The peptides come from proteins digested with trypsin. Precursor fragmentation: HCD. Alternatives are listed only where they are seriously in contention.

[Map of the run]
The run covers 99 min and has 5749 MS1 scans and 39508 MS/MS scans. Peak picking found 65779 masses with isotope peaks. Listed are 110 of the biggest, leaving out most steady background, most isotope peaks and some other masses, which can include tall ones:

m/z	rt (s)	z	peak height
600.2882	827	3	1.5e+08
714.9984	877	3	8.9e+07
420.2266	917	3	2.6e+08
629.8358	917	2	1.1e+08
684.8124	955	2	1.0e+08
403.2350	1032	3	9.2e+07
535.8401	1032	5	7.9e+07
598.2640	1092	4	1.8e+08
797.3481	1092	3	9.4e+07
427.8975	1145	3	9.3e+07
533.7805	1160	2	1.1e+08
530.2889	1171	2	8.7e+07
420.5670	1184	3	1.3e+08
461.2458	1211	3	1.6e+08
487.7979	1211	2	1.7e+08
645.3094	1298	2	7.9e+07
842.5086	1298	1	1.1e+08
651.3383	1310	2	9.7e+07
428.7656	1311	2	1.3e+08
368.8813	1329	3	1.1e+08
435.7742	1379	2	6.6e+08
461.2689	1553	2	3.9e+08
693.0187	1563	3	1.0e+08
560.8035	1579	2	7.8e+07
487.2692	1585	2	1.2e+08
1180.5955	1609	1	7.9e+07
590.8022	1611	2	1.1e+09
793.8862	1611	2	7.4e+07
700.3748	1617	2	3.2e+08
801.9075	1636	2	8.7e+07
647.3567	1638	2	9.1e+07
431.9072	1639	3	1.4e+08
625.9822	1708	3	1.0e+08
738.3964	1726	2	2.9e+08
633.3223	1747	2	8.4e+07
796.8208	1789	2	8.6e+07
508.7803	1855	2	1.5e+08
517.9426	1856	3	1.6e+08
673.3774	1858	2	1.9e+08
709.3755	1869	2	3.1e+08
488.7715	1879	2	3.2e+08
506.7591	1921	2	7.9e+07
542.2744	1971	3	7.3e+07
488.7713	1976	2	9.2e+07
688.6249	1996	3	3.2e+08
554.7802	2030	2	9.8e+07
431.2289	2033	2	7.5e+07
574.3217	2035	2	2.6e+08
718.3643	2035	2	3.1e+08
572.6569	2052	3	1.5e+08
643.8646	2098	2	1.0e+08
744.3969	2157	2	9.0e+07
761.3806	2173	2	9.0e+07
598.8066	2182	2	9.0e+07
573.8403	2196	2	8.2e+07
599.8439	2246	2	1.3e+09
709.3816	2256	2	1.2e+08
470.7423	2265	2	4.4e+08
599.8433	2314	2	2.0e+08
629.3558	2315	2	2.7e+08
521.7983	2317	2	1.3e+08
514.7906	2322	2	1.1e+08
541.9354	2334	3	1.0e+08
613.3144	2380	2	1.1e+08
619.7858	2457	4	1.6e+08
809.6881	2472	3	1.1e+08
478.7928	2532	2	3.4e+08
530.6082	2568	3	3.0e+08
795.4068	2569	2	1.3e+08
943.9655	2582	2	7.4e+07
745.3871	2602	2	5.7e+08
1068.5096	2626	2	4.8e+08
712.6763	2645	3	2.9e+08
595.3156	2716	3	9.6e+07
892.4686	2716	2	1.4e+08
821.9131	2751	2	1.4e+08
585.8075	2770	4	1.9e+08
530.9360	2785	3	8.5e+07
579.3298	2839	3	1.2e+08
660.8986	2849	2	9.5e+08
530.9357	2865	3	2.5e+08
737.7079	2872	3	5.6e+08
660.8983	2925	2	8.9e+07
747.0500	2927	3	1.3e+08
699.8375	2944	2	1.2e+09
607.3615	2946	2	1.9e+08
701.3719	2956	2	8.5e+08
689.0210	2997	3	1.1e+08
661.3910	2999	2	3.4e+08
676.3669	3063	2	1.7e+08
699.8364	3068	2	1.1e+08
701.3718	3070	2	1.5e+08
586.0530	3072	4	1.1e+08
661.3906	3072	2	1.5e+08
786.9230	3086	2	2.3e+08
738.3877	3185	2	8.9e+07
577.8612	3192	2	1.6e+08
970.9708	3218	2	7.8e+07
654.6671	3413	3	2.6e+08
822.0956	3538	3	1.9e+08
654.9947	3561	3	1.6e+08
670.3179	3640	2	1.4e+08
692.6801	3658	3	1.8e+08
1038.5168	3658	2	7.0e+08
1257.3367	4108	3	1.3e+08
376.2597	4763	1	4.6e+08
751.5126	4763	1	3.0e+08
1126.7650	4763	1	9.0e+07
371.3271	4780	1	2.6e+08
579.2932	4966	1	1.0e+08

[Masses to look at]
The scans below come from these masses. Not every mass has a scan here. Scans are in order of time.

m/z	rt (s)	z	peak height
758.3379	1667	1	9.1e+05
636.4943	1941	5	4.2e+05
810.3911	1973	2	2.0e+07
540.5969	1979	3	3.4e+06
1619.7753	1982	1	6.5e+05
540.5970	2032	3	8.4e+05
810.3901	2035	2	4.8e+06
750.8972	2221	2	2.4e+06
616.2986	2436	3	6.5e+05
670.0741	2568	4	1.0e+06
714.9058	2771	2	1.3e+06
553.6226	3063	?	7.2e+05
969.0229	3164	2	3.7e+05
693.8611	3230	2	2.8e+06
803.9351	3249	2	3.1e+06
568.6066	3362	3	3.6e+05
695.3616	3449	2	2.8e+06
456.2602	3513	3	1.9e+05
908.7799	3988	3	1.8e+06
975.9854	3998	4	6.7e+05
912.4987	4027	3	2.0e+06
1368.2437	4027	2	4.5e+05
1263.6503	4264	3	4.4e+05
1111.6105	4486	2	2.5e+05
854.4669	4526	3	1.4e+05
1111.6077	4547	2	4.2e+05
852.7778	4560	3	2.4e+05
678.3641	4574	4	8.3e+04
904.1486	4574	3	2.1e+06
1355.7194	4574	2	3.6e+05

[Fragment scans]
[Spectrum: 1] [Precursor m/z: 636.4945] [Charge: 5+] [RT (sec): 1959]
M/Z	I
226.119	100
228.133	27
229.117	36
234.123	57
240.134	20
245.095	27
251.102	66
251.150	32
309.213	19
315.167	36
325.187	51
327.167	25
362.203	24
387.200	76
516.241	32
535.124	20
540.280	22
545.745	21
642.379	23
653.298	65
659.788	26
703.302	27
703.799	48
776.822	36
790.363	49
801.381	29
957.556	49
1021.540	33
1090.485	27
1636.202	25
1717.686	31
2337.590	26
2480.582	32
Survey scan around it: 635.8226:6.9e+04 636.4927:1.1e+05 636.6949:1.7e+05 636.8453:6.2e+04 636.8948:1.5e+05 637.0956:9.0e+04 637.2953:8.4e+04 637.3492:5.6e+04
Best match: NVTPQVQGVNFGGTNIM(+15.99)GEEYHHHEPDR [strong, 90%]
Marked peaks: 315.167 (b(3)), 325.187 (PQV internal), 327.167 (TPQ internal), 387.200 (y(3)), 516.241 (y(4)), 540.280 (b(5)), 545.745 (y(8)++), 653.298 (y(5)), 703.302 (y(11)++), 776.822 (y(12)++), 790.363 (y(6)), 1090.485 (y(8))

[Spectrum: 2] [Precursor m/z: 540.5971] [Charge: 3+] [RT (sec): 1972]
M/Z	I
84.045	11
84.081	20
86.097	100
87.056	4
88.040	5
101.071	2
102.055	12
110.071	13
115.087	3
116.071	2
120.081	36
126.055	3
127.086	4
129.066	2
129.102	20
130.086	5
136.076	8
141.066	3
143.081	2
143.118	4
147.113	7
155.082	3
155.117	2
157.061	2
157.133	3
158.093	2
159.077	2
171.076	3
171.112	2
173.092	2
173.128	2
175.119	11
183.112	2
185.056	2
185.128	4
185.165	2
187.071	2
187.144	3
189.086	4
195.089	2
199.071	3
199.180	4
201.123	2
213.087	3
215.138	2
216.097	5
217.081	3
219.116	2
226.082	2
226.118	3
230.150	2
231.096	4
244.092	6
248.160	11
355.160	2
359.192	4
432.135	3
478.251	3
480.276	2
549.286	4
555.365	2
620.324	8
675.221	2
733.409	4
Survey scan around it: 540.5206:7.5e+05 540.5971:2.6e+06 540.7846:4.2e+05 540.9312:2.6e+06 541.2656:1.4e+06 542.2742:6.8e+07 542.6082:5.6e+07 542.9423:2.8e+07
Best match: NEGGSDDVIIAATETK [very strong, 99%]
Marked peaks: 84.045 (immonium E-H2O), 84.081 (immonium K-NH3), 86.097 (immonium L/I), 87.056 (a(1)), 88.040 (immonium D), 102.055 (immonium E), 115.087 (AA-CO internal), 116.071 (y(2)-NH3++), 129.102 (y(1)-H2O), 130.086 (y(1)-NH3), 143.081 (AA internal), 147.113 (y(1)), 155.082 (AT-H2O internal), 157.133 (IA-CO internal), 159.077 (EG-CO internal), 173.092 (AT internal), 185.128 (IA internal), 187.071 (EG internal), 213.087 (TE-H2O internal), 216.097 (a(2)), 226.082 (b(2)-H2O), 230.150 (y(2)-H2O), 231.096 (TE internal), 244.092 (b(2)), 248.160 (y(2)), 359.192 (y(3)-H2O), 478.251 (y(4)), 549.286 (y(5)), 620.324 (y(6)), 675.221 (b(7)), 733.409 (y(7))

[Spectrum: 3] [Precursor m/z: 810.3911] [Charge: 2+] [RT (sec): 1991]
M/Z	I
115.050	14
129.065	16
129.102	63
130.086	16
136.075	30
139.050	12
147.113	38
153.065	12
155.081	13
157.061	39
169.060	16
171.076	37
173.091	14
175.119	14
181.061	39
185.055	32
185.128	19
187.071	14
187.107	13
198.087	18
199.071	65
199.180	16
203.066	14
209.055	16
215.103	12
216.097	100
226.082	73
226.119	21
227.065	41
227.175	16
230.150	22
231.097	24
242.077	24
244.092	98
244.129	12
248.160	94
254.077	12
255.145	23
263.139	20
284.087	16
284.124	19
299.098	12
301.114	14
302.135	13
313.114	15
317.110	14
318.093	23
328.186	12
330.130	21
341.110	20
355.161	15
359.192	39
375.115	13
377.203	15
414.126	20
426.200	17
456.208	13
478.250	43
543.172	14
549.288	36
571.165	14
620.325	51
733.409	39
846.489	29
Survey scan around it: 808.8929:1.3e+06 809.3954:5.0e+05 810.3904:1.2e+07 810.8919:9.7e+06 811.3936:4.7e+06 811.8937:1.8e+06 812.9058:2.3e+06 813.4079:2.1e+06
Same neutral mass as scan 2, in a different charge state and at about the same time. The peaks in common include scan 2's b(2), y(1), y(2), y(4), y(5), y(6) and y(7).
Best match: NEGGSDDVIIAATETK [very strong, 99%]
Marked peaks: 115.050 (GG internal), 129.102 (y(1)-H2O), 130.086 (y(1)-NH3), 147.113 (y(1)), 155.081 (AT-H2O internal), 169.060 (EG-H2O internal), 173.091 (AT internal), 185.055 (SD-H2O internal), 185.128 (IA internal), 187.071 (EG internal), 187.107 (DV-CO internal), 199.180 (II-CO internal), 203.066 (SD internal), 215.103 (DV internal), 216.097 (a(2)), 226.082 (b(2)-H2O), 226.119 (AAT-H2O internal), 227.065 (b(2)-NH3), 227.175 (II internal), 230.150 (y(2)-H2O), 231.097 (TE internal), 244.092 (b(2)), 244.129 (AAT internal), 248.160 (y(2)), 284.087 (b(3)-NH3), 284.124 (ATE-H2O internal), 301.114 (b(3)), 302.135 (ATE internal), 317.110 (GGSD internal), 318.093 (SDD internal), 328.186 (DVI internal), 330.130 (DDV internal), 341.110 (b(4)-NH3), 359.192 (y(3)-H2O), 375.115 (GSDD internal), 377.203 (y(3)), 478.250 (y(4)), 543.172 (b(6)-NH3), 549.288 (y(5)), 620.325 (y(6)), 733.409 (y(7)), 846.489 (y(8))

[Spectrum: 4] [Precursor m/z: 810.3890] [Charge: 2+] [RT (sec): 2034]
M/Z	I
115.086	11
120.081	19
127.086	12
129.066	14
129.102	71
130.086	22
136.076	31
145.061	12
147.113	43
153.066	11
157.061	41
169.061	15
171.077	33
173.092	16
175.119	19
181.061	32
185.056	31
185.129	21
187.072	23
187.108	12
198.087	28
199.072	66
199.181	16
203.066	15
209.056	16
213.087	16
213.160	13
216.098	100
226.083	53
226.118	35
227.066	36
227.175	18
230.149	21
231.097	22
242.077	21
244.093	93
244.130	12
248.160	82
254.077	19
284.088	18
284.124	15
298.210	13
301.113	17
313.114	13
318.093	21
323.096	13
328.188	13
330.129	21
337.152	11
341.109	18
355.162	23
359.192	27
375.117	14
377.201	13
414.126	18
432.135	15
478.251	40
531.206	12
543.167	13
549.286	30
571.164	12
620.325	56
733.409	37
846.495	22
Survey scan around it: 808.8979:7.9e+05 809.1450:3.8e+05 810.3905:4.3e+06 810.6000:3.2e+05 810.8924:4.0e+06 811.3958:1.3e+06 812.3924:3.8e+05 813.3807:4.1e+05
Same precursor as scan 3. The peaks in common include scan 3's y(1), y(2), y(3), y(4), y(5), y(6), y(7) and y(8).
Best match: NEGGSDDVIIAATETK [very strong, 99%]
Marked peaks: 129.102 (y(1)-H2O), 130.086 (y(1)-NH3), 145.061 (GS internal), 147.113 (y(1)), 169.061 (EG-H2O internal), 173.092 (AT internal), 185.056 (SD-H2O internal), 185.129 (IA internal), 187.072 (EG internal), 199.181 (II-CO internal), 203.066 (SD internal), 213.087 (TE-H2O internal), 213.160 (VI internal), 216.098 (a(2)), 226.083 (b(2)-H2O), 226.118 (AAT-H2O internal), 227.066 (b(2)-NH3), 227.175 (II internal), 230.149 (y(2)-H2O), 231.097 (TE internal), 244.093 (b(2)), 244.130 (AAT internal), 248.160 (y(2)), 284.088 (b(3)-NH3), 298.210 (IIA internal), 301.113 (b(3)), 318.093 (SDD internal), 328.188 (DVI internal), 330.129 (DDV internal), 341.109 (b(4)-NH3), 359.192 (y(3)-H2O), 375.117 (GSDD internal), 377.201 (y(3)), 478.251 (y(4)), 543.167 (b(6)-NH3), 549.286 (y(5)), 620.325 (y(6)), 733.409 (y(7)), 846.495 (y(8))

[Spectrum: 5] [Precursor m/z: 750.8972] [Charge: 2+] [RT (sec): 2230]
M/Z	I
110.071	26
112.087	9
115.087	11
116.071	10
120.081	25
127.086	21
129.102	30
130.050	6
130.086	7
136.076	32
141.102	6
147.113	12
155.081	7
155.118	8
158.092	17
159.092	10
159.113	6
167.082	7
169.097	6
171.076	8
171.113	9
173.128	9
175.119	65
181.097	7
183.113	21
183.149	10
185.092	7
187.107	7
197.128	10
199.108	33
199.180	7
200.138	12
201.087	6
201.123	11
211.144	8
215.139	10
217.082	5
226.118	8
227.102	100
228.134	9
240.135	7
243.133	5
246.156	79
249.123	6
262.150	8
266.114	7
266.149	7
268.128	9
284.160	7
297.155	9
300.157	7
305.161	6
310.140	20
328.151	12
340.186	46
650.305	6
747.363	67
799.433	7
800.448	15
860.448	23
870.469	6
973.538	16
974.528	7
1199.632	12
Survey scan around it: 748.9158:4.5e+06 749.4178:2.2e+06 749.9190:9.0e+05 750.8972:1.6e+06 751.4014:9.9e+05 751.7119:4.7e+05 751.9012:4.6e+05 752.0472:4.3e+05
Best match: LSTPEILPSTTDAR [very strong, 99%]
Marked peaks: 112.087 (immonium R-NH3), 158.092 (y(1)-NH3), 173.128 (a(2)), 175.119 (y(1)), 183.113 (b(2)-H2O), 201.123 (b(2)), 246.156 (y(2)), 284.160 (b(3)-H2O), 310.140 (TPE-H2O internal), 328.151 (TPE internal), 340.186 (PEI internal), 650.305 (y(6)), 747.363 (y(7)), 860.448 (y(8)), 973.538 (y(9)), 1199.632 (y(11))

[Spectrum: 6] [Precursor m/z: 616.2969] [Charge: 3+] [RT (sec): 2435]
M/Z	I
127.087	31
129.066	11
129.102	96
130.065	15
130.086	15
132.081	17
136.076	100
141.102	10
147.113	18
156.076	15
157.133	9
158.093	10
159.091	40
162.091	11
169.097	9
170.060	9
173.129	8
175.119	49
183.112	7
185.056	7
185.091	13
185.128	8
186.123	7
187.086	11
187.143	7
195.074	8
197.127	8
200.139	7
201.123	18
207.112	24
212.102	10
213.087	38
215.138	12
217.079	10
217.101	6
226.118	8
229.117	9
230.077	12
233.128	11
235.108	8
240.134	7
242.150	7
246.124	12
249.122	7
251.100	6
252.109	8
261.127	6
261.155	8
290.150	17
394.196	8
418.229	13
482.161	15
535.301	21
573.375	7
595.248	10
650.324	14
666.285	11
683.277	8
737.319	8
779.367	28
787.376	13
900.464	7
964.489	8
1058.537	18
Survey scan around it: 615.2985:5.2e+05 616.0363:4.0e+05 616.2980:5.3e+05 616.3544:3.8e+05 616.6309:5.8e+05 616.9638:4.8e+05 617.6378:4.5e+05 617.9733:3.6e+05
Best match: FSDNPDIGTLHDNFVR [strong, 90%]
Marked peaks: 158.093 (y(1)-NH3), 175.119 (y(1)), 207.112 (a(2)), 217.101 (b(2)-H2O), 235.108 (b(2)), 394.196 (y(6)++), 535.301 (y(4)), 650.324 (y(5)), 787.376 (y(6)), 900.464 (y(7)), 1058.537 (y(9))

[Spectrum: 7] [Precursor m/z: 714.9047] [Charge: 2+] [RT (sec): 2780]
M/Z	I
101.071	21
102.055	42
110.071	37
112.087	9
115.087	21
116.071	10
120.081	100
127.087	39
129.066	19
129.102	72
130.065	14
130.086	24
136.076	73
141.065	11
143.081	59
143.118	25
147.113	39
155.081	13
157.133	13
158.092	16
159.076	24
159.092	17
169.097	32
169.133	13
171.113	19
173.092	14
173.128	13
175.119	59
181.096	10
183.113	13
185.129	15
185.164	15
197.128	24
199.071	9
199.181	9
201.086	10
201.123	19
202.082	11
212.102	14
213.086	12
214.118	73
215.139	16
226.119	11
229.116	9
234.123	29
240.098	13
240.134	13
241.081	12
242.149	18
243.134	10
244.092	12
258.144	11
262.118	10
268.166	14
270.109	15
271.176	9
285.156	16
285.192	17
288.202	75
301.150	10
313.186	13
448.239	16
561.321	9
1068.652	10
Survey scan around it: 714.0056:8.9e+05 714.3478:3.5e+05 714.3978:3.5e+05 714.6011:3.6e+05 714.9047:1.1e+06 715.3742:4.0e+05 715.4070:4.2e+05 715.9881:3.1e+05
Best match: AAAVAALSNVLTAEK [strong, 90%]
Marked peaks: 102.055 (immonium E), 115.087 (a(2)), 129.102 (y(1)-H2O), 130.086 (y(1)-NH3), 143.081 (b(2)), 147.113 (y(1)), 214.118 (b(3)), 258.144 (y(2)-H2O), 285.192 (a(4)), 313.186 (b(4)), 448.239 (y(4)), 561.321 (y(5))

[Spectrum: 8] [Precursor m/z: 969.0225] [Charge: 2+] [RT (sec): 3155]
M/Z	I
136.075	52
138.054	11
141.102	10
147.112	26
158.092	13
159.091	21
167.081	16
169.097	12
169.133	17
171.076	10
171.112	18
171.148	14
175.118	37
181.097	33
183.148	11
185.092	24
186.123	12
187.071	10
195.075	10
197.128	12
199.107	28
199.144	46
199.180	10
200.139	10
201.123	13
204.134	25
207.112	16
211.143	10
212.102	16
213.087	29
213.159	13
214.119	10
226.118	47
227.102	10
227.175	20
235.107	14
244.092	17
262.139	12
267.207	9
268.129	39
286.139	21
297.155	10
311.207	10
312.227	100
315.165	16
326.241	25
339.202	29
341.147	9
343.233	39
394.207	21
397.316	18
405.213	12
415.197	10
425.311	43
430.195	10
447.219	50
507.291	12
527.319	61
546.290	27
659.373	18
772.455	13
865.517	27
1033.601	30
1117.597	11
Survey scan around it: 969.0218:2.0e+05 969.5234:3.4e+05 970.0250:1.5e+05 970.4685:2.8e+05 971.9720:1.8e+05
Best match: PTSFASALEPAPQIPSPVK [weak, 60%]
Marked peaks: 147.112 (y(1)), 171.112 (a(2)), 181.097 (b(2)-H2O), 199.107 (b(2)), 268.129 (b(3)-H2O), 286.139 (b(3)), 297.155 (APQ internal), 339.202 (PQI internal), 343.233 (y(3)), 394.207 (PAPQ internal), 415.197 (b(4)-H2O), 507.291 (PAPQI internal), 527.319 (y(5)), 865.517 (y(8)), 1033.601 (y(10))

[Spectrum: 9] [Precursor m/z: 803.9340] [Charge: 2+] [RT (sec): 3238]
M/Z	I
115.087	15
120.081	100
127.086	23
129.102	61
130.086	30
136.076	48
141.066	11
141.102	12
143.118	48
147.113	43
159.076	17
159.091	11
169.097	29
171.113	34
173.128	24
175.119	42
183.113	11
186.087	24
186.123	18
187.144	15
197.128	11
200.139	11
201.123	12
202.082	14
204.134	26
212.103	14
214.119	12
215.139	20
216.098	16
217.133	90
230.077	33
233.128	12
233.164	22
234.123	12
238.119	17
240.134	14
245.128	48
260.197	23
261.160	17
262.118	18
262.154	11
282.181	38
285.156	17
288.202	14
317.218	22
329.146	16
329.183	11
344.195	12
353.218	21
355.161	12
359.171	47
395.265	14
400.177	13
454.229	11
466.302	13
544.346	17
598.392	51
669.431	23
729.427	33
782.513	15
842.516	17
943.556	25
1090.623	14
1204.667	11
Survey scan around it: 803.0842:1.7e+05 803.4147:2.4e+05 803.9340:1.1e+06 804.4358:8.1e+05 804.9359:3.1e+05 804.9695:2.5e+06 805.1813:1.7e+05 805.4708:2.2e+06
Best match: GTPFNFTLGQGQVIK [very strong, 99%]
Marked peaks: 120.081 (immonium F), 129.102 (y(1)-H2O), 130.086 (y(1)-NH3), 141.066 (b(2)-H2O), 147.113 (y(1)), 159.076 (b(2)), 238.119 (b(3)-H2O), 260.197 (y(2)), 285.156 (GQV internal), 359.171 (PFN internal), 544.346 (y(5)), 729.427 (y(7)), 842.516 (y(8)), 943.556 (y(9)), 1090.623 (y(10)), 1204.667 (y(11))

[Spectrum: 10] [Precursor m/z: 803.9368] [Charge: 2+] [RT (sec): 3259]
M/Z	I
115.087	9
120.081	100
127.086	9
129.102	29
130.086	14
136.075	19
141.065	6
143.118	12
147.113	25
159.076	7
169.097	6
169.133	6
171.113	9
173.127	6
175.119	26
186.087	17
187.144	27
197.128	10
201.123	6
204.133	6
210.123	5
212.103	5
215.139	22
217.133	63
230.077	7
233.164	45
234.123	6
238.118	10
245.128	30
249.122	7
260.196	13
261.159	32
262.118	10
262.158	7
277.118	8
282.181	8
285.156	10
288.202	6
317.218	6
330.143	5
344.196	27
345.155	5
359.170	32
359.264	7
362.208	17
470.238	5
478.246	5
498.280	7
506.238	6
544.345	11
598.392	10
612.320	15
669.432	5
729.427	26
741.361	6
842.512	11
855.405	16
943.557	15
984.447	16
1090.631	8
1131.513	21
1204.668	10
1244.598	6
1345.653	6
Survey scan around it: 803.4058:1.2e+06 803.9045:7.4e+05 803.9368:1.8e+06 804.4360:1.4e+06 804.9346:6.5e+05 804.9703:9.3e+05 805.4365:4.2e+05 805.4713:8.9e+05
Same precursor as scan 9 and at about the same time. Shared peaks include scan 9's y(1), y(2), y(5), y(7), y(8), y(9), y(10) and y(11).
Best match: GTPFNFTLGQGQVIK [very strong, 99%]
Marked peaks: 120.081 (immonium F), 129.102 (y(1)-H2O), 130.086 (y(1)-NH3), 141.065 (b(2)-H2O), 147.113 (y(1)), 159.076 (b(2)), 238.118 (b(3)-H2O), 260.196 (y(2)), 285.156 (GQV internal), 344.196 (FTL-H2O internal), 359.170 (PFN internal), 359.264 (y(3)), 362.208 (FTL internal), 506.238 (PFNF internal), 544.345 (y(5)), 729.427 (y(7)), 842.512 (y(8)), 943.557 (y(9)), 1090.631 (y(10)), 1204.668 (y(11))

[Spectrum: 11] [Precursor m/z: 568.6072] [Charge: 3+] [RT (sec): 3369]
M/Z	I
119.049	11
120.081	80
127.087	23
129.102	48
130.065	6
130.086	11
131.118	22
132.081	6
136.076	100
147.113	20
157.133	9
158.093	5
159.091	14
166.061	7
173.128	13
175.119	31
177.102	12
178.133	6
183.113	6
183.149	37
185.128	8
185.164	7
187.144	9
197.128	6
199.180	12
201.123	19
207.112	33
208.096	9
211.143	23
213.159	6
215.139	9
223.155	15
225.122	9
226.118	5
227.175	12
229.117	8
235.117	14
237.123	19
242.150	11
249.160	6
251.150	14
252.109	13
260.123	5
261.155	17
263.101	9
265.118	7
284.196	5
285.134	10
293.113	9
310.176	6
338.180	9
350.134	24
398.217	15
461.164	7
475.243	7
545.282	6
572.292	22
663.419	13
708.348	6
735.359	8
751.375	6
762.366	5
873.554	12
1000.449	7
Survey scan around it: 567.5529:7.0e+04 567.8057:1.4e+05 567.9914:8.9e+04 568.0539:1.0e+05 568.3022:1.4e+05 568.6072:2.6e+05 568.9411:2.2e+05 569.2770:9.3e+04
Best match: LQSFDIYEYFHNK [very strong, 98%]
Marked peaks: 120.081 (immonium F), 129.102 (y(1)-H2O), 130.086 (y(1)-NH3), 136.076 (immonium Y), 147.113 (y(1)), 225.122 (b(2)-NH3), 242.150 (b(2)), 261.155 (y(2)), 350.134 (SFD internal), 398.217 (y(3)), 545.282 (y(4)), 708.348 (y(5)), 1000.449 (y(7))

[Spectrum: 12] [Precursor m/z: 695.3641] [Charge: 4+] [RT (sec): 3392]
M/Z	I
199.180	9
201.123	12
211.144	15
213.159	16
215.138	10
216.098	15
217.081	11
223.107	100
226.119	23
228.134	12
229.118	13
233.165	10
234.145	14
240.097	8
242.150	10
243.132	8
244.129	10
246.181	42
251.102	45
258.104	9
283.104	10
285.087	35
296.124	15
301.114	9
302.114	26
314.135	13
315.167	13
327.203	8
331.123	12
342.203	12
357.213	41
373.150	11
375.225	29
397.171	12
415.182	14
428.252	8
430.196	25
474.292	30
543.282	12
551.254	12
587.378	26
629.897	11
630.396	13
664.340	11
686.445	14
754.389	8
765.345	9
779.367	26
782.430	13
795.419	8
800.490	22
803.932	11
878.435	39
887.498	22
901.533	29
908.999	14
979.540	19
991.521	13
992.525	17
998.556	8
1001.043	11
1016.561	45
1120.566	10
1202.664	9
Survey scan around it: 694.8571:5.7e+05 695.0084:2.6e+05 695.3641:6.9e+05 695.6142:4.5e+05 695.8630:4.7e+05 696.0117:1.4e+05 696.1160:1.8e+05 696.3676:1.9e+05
Best match: SYLPSETPSPLVK(+43.01)YREEELQTLR [very weak, 30%]
Marked peaks: 223.107 (a(2)), 251.102 (b(2)), 630.396 (y(5)), 754.389 (y(11)++), 795.419 (y(12)-NH3++), 803.932 (y(12)++), 908.999 (y(14)++), 992.525 (y(16)-NH3++), 1001.043 (y(16)++)

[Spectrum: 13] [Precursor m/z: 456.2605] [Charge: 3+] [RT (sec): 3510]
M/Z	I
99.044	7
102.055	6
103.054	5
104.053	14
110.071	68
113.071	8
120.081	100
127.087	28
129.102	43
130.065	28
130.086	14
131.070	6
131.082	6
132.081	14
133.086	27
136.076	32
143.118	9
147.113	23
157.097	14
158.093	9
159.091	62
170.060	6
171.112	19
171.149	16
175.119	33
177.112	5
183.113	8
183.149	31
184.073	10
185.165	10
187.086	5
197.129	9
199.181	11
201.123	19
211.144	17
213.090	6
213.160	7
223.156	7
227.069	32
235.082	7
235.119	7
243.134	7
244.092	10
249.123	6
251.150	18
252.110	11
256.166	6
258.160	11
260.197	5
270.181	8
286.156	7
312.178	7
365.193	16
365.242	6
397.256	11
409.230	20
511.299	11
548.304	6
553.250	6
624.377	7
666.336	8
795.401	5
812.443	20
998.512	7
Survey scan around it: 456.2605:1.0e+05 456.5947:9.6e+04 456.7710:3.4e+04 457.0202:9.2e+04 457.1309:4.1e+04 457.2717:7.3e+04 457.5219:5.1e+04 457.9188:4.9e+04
Best match: LGVVWGMLNHLK [very strong, 99%]
Marked peaks: 104.053 (immonium M), 110.071 (immonium H), 129.102 (y(1)-H2O), 130.086 (y(1)-NH3), 143.118 (a(2)), 147.113 (y(1)), 159.091 (immonium W), 171.112 (b(2)), 256.166 (GVV internal), 260.197 (y(2)), 270.181 (b(3)), 365.193 (LNH internal), 397.256 (y(3)), 511.299 (y(4)), 624.377 (y(5)), 812.443 (y(7)), 998.512 (y(8))

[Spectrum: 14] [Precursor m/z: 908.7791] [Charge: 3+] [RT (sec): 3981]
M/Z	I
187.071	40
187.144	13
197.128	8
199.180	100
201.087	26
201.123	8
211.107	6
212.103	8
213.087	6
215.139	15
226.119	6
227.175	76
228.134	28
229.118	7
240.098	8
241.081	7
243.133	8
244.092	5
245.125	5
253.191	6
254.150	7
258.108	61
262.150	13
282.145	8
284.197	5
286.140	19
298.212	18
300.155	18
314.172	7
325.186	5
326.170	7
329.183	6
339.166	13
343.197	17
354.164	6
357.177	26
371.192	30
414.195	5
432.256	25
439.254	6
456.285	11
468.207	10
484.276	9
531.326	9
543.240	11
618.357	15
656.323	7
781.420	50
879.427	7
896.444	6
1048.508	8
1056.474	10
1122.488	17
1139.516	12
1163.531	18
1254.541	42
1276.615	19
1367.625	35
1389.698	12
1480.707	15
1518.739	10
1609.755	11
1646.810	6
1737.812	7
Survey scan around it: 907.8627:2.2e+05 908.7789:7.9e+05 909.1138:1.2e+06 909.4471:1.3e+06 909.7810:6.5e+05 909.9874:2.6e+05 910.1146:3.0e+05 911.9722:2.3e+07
Best match: ILAEGIGEVQEIIDM(+57.02)C(+57.02)DYSVGLSR [very weak, 15%] / ILAEGIGEVQEIID(+57.02)MC(+57.02)DYSVGLSR [very weak, 5%] / ILAEGIGE(+57.02)VQEIIDMC(+57.02)DYSVGLSR [very weak, 5%] / ILAEGIGEVQE(+57.02)IIDMC(+57.02)DYSVGLSR [very weak, 5%]
Too few site-determining ions to place the modification firmly.
Marked peaks (top candidate): 199.180 (a(2)), 227.175 (b(2)), 228.134 (GIG internal), 240.098 (AEG-H2O internal), 245.125 (y(2)-NH3), 258.108 (AEG internal), 262.150 (y(2)), 282.145 (EGI-H2O internal), 286.140 (GEV internal), 298.212 (b(3)), 300.155 (EGI internal), 314.172 (LAE internal), 339.166 (EVQ-H2O internal), 357.177 (EVQ internal), 371.192 (QEI internal), 414.195 (GEVQ internal), 432.256 (y(4)), 484.276 (b(5)), 531.326 (y(5)), 618.357 (y(6)), 781.420 (y(7)), 879.427 (y(8)-NH3), 896.444 (y(8)), 1056.474 (y(9))

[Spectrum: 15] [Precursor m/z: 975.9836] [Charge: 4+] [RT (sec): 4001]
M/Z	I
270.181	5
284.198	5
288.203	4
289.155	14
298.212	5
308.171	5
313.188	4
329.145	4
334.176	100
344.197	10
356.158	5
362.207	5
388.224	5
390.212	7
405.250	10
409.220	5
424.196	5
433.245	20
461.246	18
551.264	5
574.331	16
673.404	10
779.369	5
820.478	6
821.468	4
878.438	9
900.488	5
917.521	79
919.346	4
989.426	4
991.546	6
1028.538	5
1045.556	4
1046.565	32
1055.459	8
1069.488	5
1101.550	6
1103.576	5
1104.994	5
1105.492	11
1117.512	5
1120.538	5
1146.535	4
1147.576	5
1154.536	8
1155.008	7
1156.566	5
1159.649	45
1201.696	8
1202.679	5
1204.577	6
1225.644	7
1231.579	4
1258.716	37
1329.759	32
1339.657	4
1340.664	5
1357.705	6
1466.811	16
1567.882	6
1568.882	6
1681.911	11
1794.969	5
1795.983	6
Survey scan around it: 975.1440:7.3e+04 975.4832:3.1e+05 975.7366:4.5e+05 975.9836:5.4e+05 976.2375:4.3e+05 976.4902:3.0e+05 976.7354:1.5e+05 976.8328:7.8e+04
Best match: AYVVVNDSC(+57.02)YHQLM(+15.99)SHWLNTHAVIEPFVIATNR [very strong, 98%]
Marked peaks: 284.198 (AVI internal), 298.212 (VVV internal), 308.171 (HAV internal), 313.188 (VVN internal), 329.145 (VND internal), 334.176 (b(3)), 344.197 (PFV internal), 362.207 (YVV internal), 390.212 (y(3)), 405.250 (a(4)), 409.220 (THAV internal), 424.196 (NTHA internal), 433.245 (b(4)), 461.246 (y(4)), 574.331 (y(5)), 673.404 (y(6)), 820.478 (y(7)), 900.488 (y(8)-NH3), 917.521 (y(8)), 1028.538 (y(9)-H2O), 1046.565 (y(9)), 1147.576 (b(29)+++), 1159.649 (y(10)), 1258.716 (y(11)), 1329.759 (y(12)), 1466.811 (y(13)), 1567.882 (y(14)), 1568.882 (y(14) isotope), 1681.911 (y(15)), 1794.969 (y(16)), 1795.983 (y(16) isotope)

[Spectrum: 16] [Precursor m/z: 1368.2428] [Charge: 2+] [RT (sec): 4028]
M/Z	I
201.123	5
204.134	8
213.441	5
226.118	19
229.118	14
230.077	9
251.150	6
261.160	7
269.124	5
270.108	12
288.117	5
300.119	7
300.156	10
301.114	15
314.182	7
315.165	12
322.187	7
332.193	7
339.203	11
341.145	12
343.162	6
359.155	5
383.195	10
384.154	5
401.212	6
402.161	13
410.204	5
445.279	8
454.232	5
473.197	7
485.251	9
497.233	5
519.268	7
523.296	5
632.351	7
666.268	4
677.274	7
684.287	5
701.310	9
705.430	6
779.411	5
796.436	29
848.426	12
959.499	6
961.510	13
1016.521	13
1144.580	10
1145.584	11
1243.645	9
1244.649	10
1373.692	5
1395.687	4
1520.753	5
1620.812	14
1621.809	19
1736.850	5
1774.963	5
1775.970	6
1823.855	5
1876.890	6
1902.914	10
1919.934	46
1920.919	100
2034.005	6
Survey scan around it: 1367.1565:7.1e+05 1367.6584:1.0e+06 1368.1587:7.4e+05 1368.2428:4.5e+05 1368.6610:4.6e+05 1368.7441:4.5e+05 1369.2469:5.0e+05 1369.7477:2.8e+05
Best match: TIDPNGLHLPSYSPSPQLIFIIQGK [strong, 90%]
Marked peaks: 204.134 (y(2)), 314.182 (y(3)-H2O), 315.165 (y(3)-NH3), 332.193 (y(3)), 445.279 (y(4)), 705.430 (y(6)), 848.426 (b(8)), 959.499 (b(18)++), 961.510 (b(9)), 1145.584 (b(11)), 1395.687 (b(13)), 1774.963 (y(16)), 1775.970 (y(16) isotope)
Another precursor seems to contribute: LDATANDIPSDTFEVQGYPTLYFR (2+, m/z 1367.16): 229.118 (b(2)), 300.156 (b(3)), 322.187 (y(2)), 485.251 (y(3)), 701.310 (b(7)), 796.436 (y(6)), 1016.521 (y(8)), 1144.580 (y(9)), 1243.645 (y(10)), 1620.812 (y(13))

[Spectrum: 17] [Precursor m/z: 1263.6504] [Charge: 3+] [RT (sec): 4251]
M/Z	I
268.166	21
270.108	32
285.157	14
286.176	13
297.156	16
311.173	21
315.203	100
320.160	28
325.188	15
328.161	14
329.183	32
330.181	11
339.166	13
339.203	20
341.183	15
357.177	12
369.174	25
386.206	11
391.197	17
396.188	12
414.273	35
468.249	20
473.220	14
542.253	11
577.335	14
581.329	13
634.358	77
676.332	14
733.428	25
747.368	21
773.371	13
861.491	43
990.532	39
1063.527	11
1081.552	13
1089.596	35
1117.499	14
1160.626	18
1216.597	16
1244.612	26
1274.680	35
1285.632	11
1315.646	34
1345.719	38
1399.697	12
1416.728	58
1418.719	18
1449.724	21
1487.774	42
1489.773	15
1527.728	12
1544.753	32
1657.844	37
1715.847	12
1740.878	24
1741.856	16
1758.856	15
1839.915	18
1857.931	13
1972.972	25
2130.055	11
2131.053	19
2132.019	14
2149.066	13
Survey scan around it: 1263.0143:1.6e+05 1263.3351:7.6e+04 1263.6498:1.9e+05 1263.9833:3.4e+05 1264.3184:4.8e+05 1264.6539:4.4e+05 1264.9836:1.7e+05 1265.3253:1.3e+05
Best match: unidentified

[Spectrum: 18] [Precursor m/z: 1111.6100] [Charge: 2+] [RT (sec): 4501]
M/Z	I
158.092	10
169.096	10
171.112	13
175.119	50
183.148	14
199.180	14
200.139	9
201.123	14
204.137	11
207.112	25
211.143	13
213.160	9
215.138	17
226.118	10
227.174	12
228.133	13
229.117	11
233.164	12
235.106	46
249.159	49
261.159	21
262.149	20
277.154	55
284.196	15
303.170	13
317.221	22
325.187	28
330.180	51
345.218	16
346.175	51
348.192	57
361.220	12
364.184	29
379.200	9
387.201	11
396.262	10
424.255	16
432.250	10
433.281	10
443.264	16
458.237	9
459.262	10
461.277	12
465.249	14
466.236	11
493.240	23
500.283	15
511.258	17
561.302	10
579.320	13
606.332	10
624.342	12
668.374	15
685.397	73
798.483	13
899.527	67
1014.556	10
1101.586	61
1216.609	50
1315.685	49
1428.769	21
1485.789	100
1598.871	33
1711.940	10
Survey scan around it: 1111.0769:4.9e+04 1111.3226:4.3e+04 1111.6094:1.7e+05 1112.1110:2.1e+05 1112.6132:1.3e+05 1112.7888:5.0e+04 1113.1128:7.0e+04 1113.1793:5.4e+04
Best match: YLSFLIGLVDSDTLPLNVSR [very strong, 99%]
Marked peaks: 158.092 (y(1)-NH3), 171.112 (IG internal), 175.119 (y(1)), 183.148 (LP-CO internal), 199.180 (LI-CO internal), 200.139 (LN-CO internal), 201.123 (LS internal), 207.112 (SF-CO internal), 211.143 (LP internal), 213.160 (LV internal), 215.138 (TL internal), 227.174 (LI internal), 228.133 (LN internal), 233.164 (FL-CO internal), 235.106 (SF internal), 249.159 (a(2)), 261.159 (FL internal), 262.149 (y(2)), 277.154 (b(2)), 284.196 (LIG internal), 325.187 (PLN internal), 330.180 (LSF-H2O internal), 346.175 (b(3)-H2O), 348.192 (LSF internal), 361.220 (y(3)), 364.184 (b(3)), 424.255 (PLNV internal), 458.237 (y(4)-NH3), 461.277 (LSFL internal), 493.240 (b(4)-H2O), 511.258 (b(4)), 606.332 (b(5)-H2O), 624.342 (b(5)), 668.374 (y(6)-NH3), 685.397 (y(6)), 798.483 (y(7)), 899.527 (y(8)), 1014.556 (y(9)), 1101.586 (y(10)), 1216.609 (y(11)), 1315.685 (y(12)), 1428.769 (y(13)), 1485.789 (y(14)), 1598.871 (y(15)), 1711.940 (y(16))

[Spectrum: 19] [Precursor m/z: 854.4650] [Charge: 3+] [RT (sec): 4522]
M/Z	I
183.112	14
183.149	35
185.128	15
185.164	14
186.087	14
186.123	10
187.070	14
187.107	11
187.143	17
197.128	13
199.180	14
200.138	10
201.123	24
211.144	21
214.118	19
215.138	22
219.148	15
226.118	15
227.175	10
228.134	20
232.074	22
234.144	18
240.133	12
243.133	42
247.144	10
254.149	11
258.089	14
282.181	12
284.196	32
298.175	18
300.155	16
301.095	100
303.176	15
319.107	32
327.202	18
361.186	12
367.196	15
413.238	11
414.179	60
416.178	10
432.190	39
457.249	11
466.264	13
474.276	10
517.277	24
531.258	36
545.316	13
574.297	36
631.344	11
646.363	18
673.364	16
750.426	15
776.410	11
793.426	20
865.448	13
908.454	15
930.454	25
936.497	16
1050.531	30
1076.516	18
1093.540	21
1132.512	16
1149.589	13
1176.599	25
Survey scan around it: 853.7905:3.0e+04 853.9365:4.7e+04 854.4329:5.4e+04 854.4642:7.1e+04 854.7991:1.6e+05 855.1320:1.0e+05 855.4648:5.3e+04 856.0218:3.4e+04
Best match: GLIEPISSVFVNLVNADFTAK(+43.01)QR [weak, 40%]
Marked peaks: 284.196 (b(3)), 303.176 (y(2)), 413.238 (b(4)), 457.249 (y(3)-NH3), 474.276 (y(3)), 545.316 (y(4)), 646.363 (y(5)), 793.426 (y(6)), 908.454 (y(7)), 1076.516 (y(9)-NH3), 1093.540 (y(9))

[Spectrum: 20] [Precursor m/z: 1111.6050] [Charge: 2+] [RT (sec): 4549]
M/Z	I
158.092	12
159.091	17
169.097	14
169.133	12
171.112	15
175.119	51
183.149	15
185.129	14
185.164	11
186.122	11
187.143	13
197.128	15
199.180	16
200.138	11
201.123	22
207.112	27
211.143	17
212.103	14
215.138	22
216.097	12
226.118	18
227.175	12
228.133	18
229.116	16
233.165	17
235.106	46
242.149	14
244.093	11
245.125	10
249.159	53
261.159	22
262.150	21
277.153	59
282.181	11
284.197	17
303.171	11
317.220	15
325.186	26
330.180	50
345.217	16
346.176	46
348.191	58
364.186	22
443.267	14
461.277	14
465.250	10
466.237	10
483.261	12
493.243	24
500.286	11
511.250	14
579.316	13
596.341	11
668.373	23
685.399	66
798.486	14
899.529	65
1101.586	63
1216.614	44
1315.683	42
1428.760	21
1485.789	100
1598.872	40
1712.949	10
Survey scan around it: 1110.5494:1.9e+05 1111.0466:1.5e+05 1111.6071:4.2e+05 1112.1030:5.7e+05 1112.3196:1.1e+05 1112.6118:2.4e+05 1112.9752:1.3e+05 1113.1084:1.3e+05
Same precursor as scan 18. The peaks in common include that scan's y(7), y(8), y(10), y(11), y(12), y(13), y(14) and y(15).
Best match: YLSFLIGLVDSDTLPLNVSR [very strong, 99%]
Marked peaks: 158.092 (y(1)-NH3), 171.112 (IG internal), 175.119 (y(1)), 183.149 (LP-CO internal), 187.143 (TL-CO internal), 197.128 (TL-H2O internal), 199.180 (LI-CO internal), 200.138 (LN-CO internal), 201.123 (LS internal), 207.112 (SF-CO internal), 211.143 (LP internal), 215.138 (TL internal), 227.175 (LI internal), 228.133 (LN internal), 233.165 (FL-CO internal), 235.106 (SF internal), 245.125 (y(2)-NH3), 249.159 (a(2)), 261.159 (FL internal), 262.150 (y(2)), 277.153 (b(2)), 284.197 (LIG internal), 325.186 (PLN internal), 330.180 (LSF-H2O internal), 346.176 (b(3)-H2O), 348.191 (LSF internal), 364.186 (b(3)), 461.277 (LSFL internal), 483.261 (a(4)), 493.243 (b(4)-H2O), 511.250 (b(4)), 668.373 (y(6)-NH3), 685.399 (y(6)), 798.486 (y(7)), 899.529 (y(8)), 1101.586 (y(10)), 1216.614 (y(11)), 1315.683 (y(12)), 1428.760 (y(13)), 1485.789 (y(14)), 1598.872 (y(15))

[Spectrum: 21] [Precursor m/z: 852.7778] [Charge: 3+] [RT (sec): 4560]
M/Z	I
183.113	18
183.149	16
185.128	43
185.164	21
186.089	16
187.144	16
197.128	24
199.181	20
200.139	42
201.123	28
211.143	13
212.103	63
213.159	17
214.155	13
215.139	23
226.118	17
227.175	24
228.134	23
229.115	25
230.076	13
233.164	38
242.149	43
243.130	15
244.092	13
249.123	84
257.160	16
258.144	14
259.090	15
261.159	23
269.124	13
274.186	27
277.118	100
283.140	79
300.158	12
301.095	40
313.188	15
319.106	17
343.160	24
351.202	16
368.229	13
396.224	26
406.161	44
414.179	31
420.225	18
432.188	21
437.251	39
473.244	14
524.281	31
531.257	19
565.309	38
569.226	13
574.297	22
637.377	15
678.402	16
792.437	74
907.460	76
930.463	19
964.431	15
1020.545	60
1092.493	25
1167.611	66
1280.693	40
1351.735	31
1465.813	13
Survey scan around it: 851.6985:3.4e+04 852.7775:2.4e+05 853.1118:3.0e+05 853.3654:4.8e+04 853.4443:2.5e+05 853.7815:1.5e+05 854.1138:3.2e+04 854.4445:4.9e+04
Best match: FEEYPNALQIALFLDNLQYVR [very strong, 99%]
Marked peaks: 185.128 (AL internal), 186.089 (NA internal), 200.139 (NL-CO internal), 212.103 (PN internal), 214.155 (LQ-CO internal), 228.134 (NL internal), 230.076 (DN internal), 233.164 (LF-CO internal), 242.149 (LQ internal), 249.123 (a(2)), 257.160 (y(2)-NH3), 259.090 (EE internal), 261.159 (LF internal), 274.186 (y(2)), 277.118 (b(2)), 283.140 (PNA internal), 313.188 (ALQ internal), 343.160 (LDN internal), 396.224 (PNAL internal), 406.161 (b(3)), 420.225 (y(3)-NH3), 437.251 (y(3)), 524.281 (PNALQ internal), 565.309 (y(4)), 569.226 (b(4)), 678.402 (y(5)), 792.437 (y(6)), 907.460 (y(7)), 964.431 (b(8)), 1020.545 (y(8)), 1092.493 (b(9)), 1167.611 (y(9)), 1280.693 (y(10)), 1351.735 (y(11))

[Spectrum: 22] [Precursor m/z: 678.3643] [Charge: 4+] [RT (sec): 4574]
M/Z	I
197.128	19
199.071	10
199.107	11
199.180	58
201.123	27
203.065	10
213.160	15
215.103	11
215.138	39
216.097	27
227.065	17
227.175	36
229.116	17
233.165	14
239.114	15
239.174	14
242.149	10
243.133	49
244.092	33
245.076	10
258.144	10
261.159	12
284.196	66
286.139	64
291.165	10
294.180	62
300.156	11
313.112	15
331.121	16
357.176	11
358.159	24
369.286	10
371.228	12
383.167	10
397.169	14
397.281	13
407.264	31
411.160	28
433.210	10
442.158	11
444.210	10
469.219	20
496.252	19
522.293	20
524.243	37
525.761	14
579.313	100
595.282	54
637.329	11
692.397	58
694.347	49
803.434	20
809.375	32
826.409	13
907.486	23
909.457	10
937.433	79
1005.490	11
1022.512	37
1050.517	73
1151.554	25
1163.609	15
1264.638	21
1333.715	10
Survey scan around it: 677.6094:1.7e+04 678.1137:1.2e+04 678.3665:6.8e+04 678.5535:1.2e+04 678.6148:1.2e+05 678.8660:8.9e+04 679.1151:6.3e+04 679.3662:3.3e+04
Best match: GDTHLAVDQLILGILEDSQIGDLFK [very strong, 99%]
Marked peaks: 199.180 (LI-CO internal), 201.123 (DL-CO internal), 203.065 (DS internal), 215.103 (VD internal), 215.138 (LE-CO internal), 216.097 (SQ internal), 227.065 (ED-H2O internal), 227.175 (LI internal), 229.116 (DL internal), 233.165 (LF-CO internal), 239.114 (TH internal), 242.149 (QL internal), 243.133 (LE internal), 244.092 (DQ internal), 245.076 (ED internal), 261.159 (LF internal), 284.196 (LAV internal), 286.139 (AVD internal), 294.180 (y(2)), 313.112 (DSQ-H2O internal), 331.121 (DSQ internal), 357.176 (DQL internal), 358.159 (LED internal), 383.167 (a(4)), 397.281 (LILG internal), 407.264 (y(3)), 411.160 (b(4)), 433.210 (GDLF internal), 444.210 (DSQI internal), 469.219 (b(9)++), 496.252 (a(5)), 522.293 (y(4)), 524.243 (b(5)), 525.761 (b(10)++), 579.313 (y(5)), 595.282 (b(6)), 692.397 (y(6)), 694.347 (b(7)), 803.434 (y(7)-NH3), 809.375 (b(8)), 907.486 (y(8)), 937.433 (b(9)), 1005.490 (y(9)-NH3), 1022.512 (y(9)), 1050.517 (b(10)), 1151.554 (y(10)), 1163.609 (b(11)), 1264.638 (y(11)), 1333.715 (b(13))

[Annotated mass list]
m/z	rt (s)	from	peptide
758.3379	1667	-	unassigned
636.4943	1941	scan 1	NVTPQVQGVNFGGTNIM(+15.99)GEEYHHHEPDR
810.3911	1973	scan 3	NEGGSDDVIIAATETK
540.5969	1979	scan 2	NEGGSDDVIIAATETK
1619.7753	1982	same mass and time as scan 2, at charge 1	NEGGSDDVIIAATETK
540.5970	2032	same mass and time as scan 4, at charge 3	NEGGSDDVIIAATETK
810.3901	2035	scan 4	NEGGSDDVIIAATETK
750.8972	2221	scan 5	LSTPEILPSTTDAR
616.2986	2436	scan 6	FSDNPDIGTLHDNFVR
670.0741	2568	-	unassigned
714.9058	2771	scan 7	AAAVAALSNVLTAEK
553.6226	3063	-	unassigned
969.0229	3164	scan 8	PTSFASALEPAPQIPSPVK (uncertain)
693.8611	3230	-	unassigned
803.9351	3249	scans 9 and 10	GTPFNFTLGQGQVIK
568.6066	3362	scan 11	LQSFDIYEYFHNK
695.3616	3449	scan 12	SYLPSETPSPLVK(+43.01)YREEELQTLR (only a guess)
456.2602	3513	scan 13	LGVVWGMLNHLK
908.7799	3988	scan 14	ILAEGIGEVQEIIDM(+57.02)C(+57.02)DYSVGLSR (only a guess)
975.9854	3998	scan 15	AYVVVNDSC(+57.02)YHQLM(+15.99)SHWLNTHAVIEPFVIATNR
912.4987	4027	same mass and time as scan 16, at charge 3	TIDPNGLHLPSYSPSPQLIFIIQGK
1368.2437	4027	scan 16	TIDPNGLHLPSYSPSPQLIFIIQGK
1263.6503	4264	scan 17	unassigned
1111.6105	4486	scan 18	YLSFLIGLVDSDTLPLNVSR
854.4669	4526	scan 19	GLIEPISSVFVNLVNADFTAK(+43.01)QR (only a guess)
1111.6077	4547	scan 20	YLSFLIGLVDSDTLPLNVSR
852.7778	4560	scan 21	FEEYPNALQIALFLDNLQYVR
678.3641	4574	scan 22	GDTHLAVDQLILGILEDSQIGDLFK
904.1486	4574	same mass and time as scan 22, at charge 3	GDTHLAVDQLILGILEDSQIGDLFK
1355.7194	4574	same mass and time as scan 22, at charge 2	GDTHLAVDQLILGILEDSQIGDLFK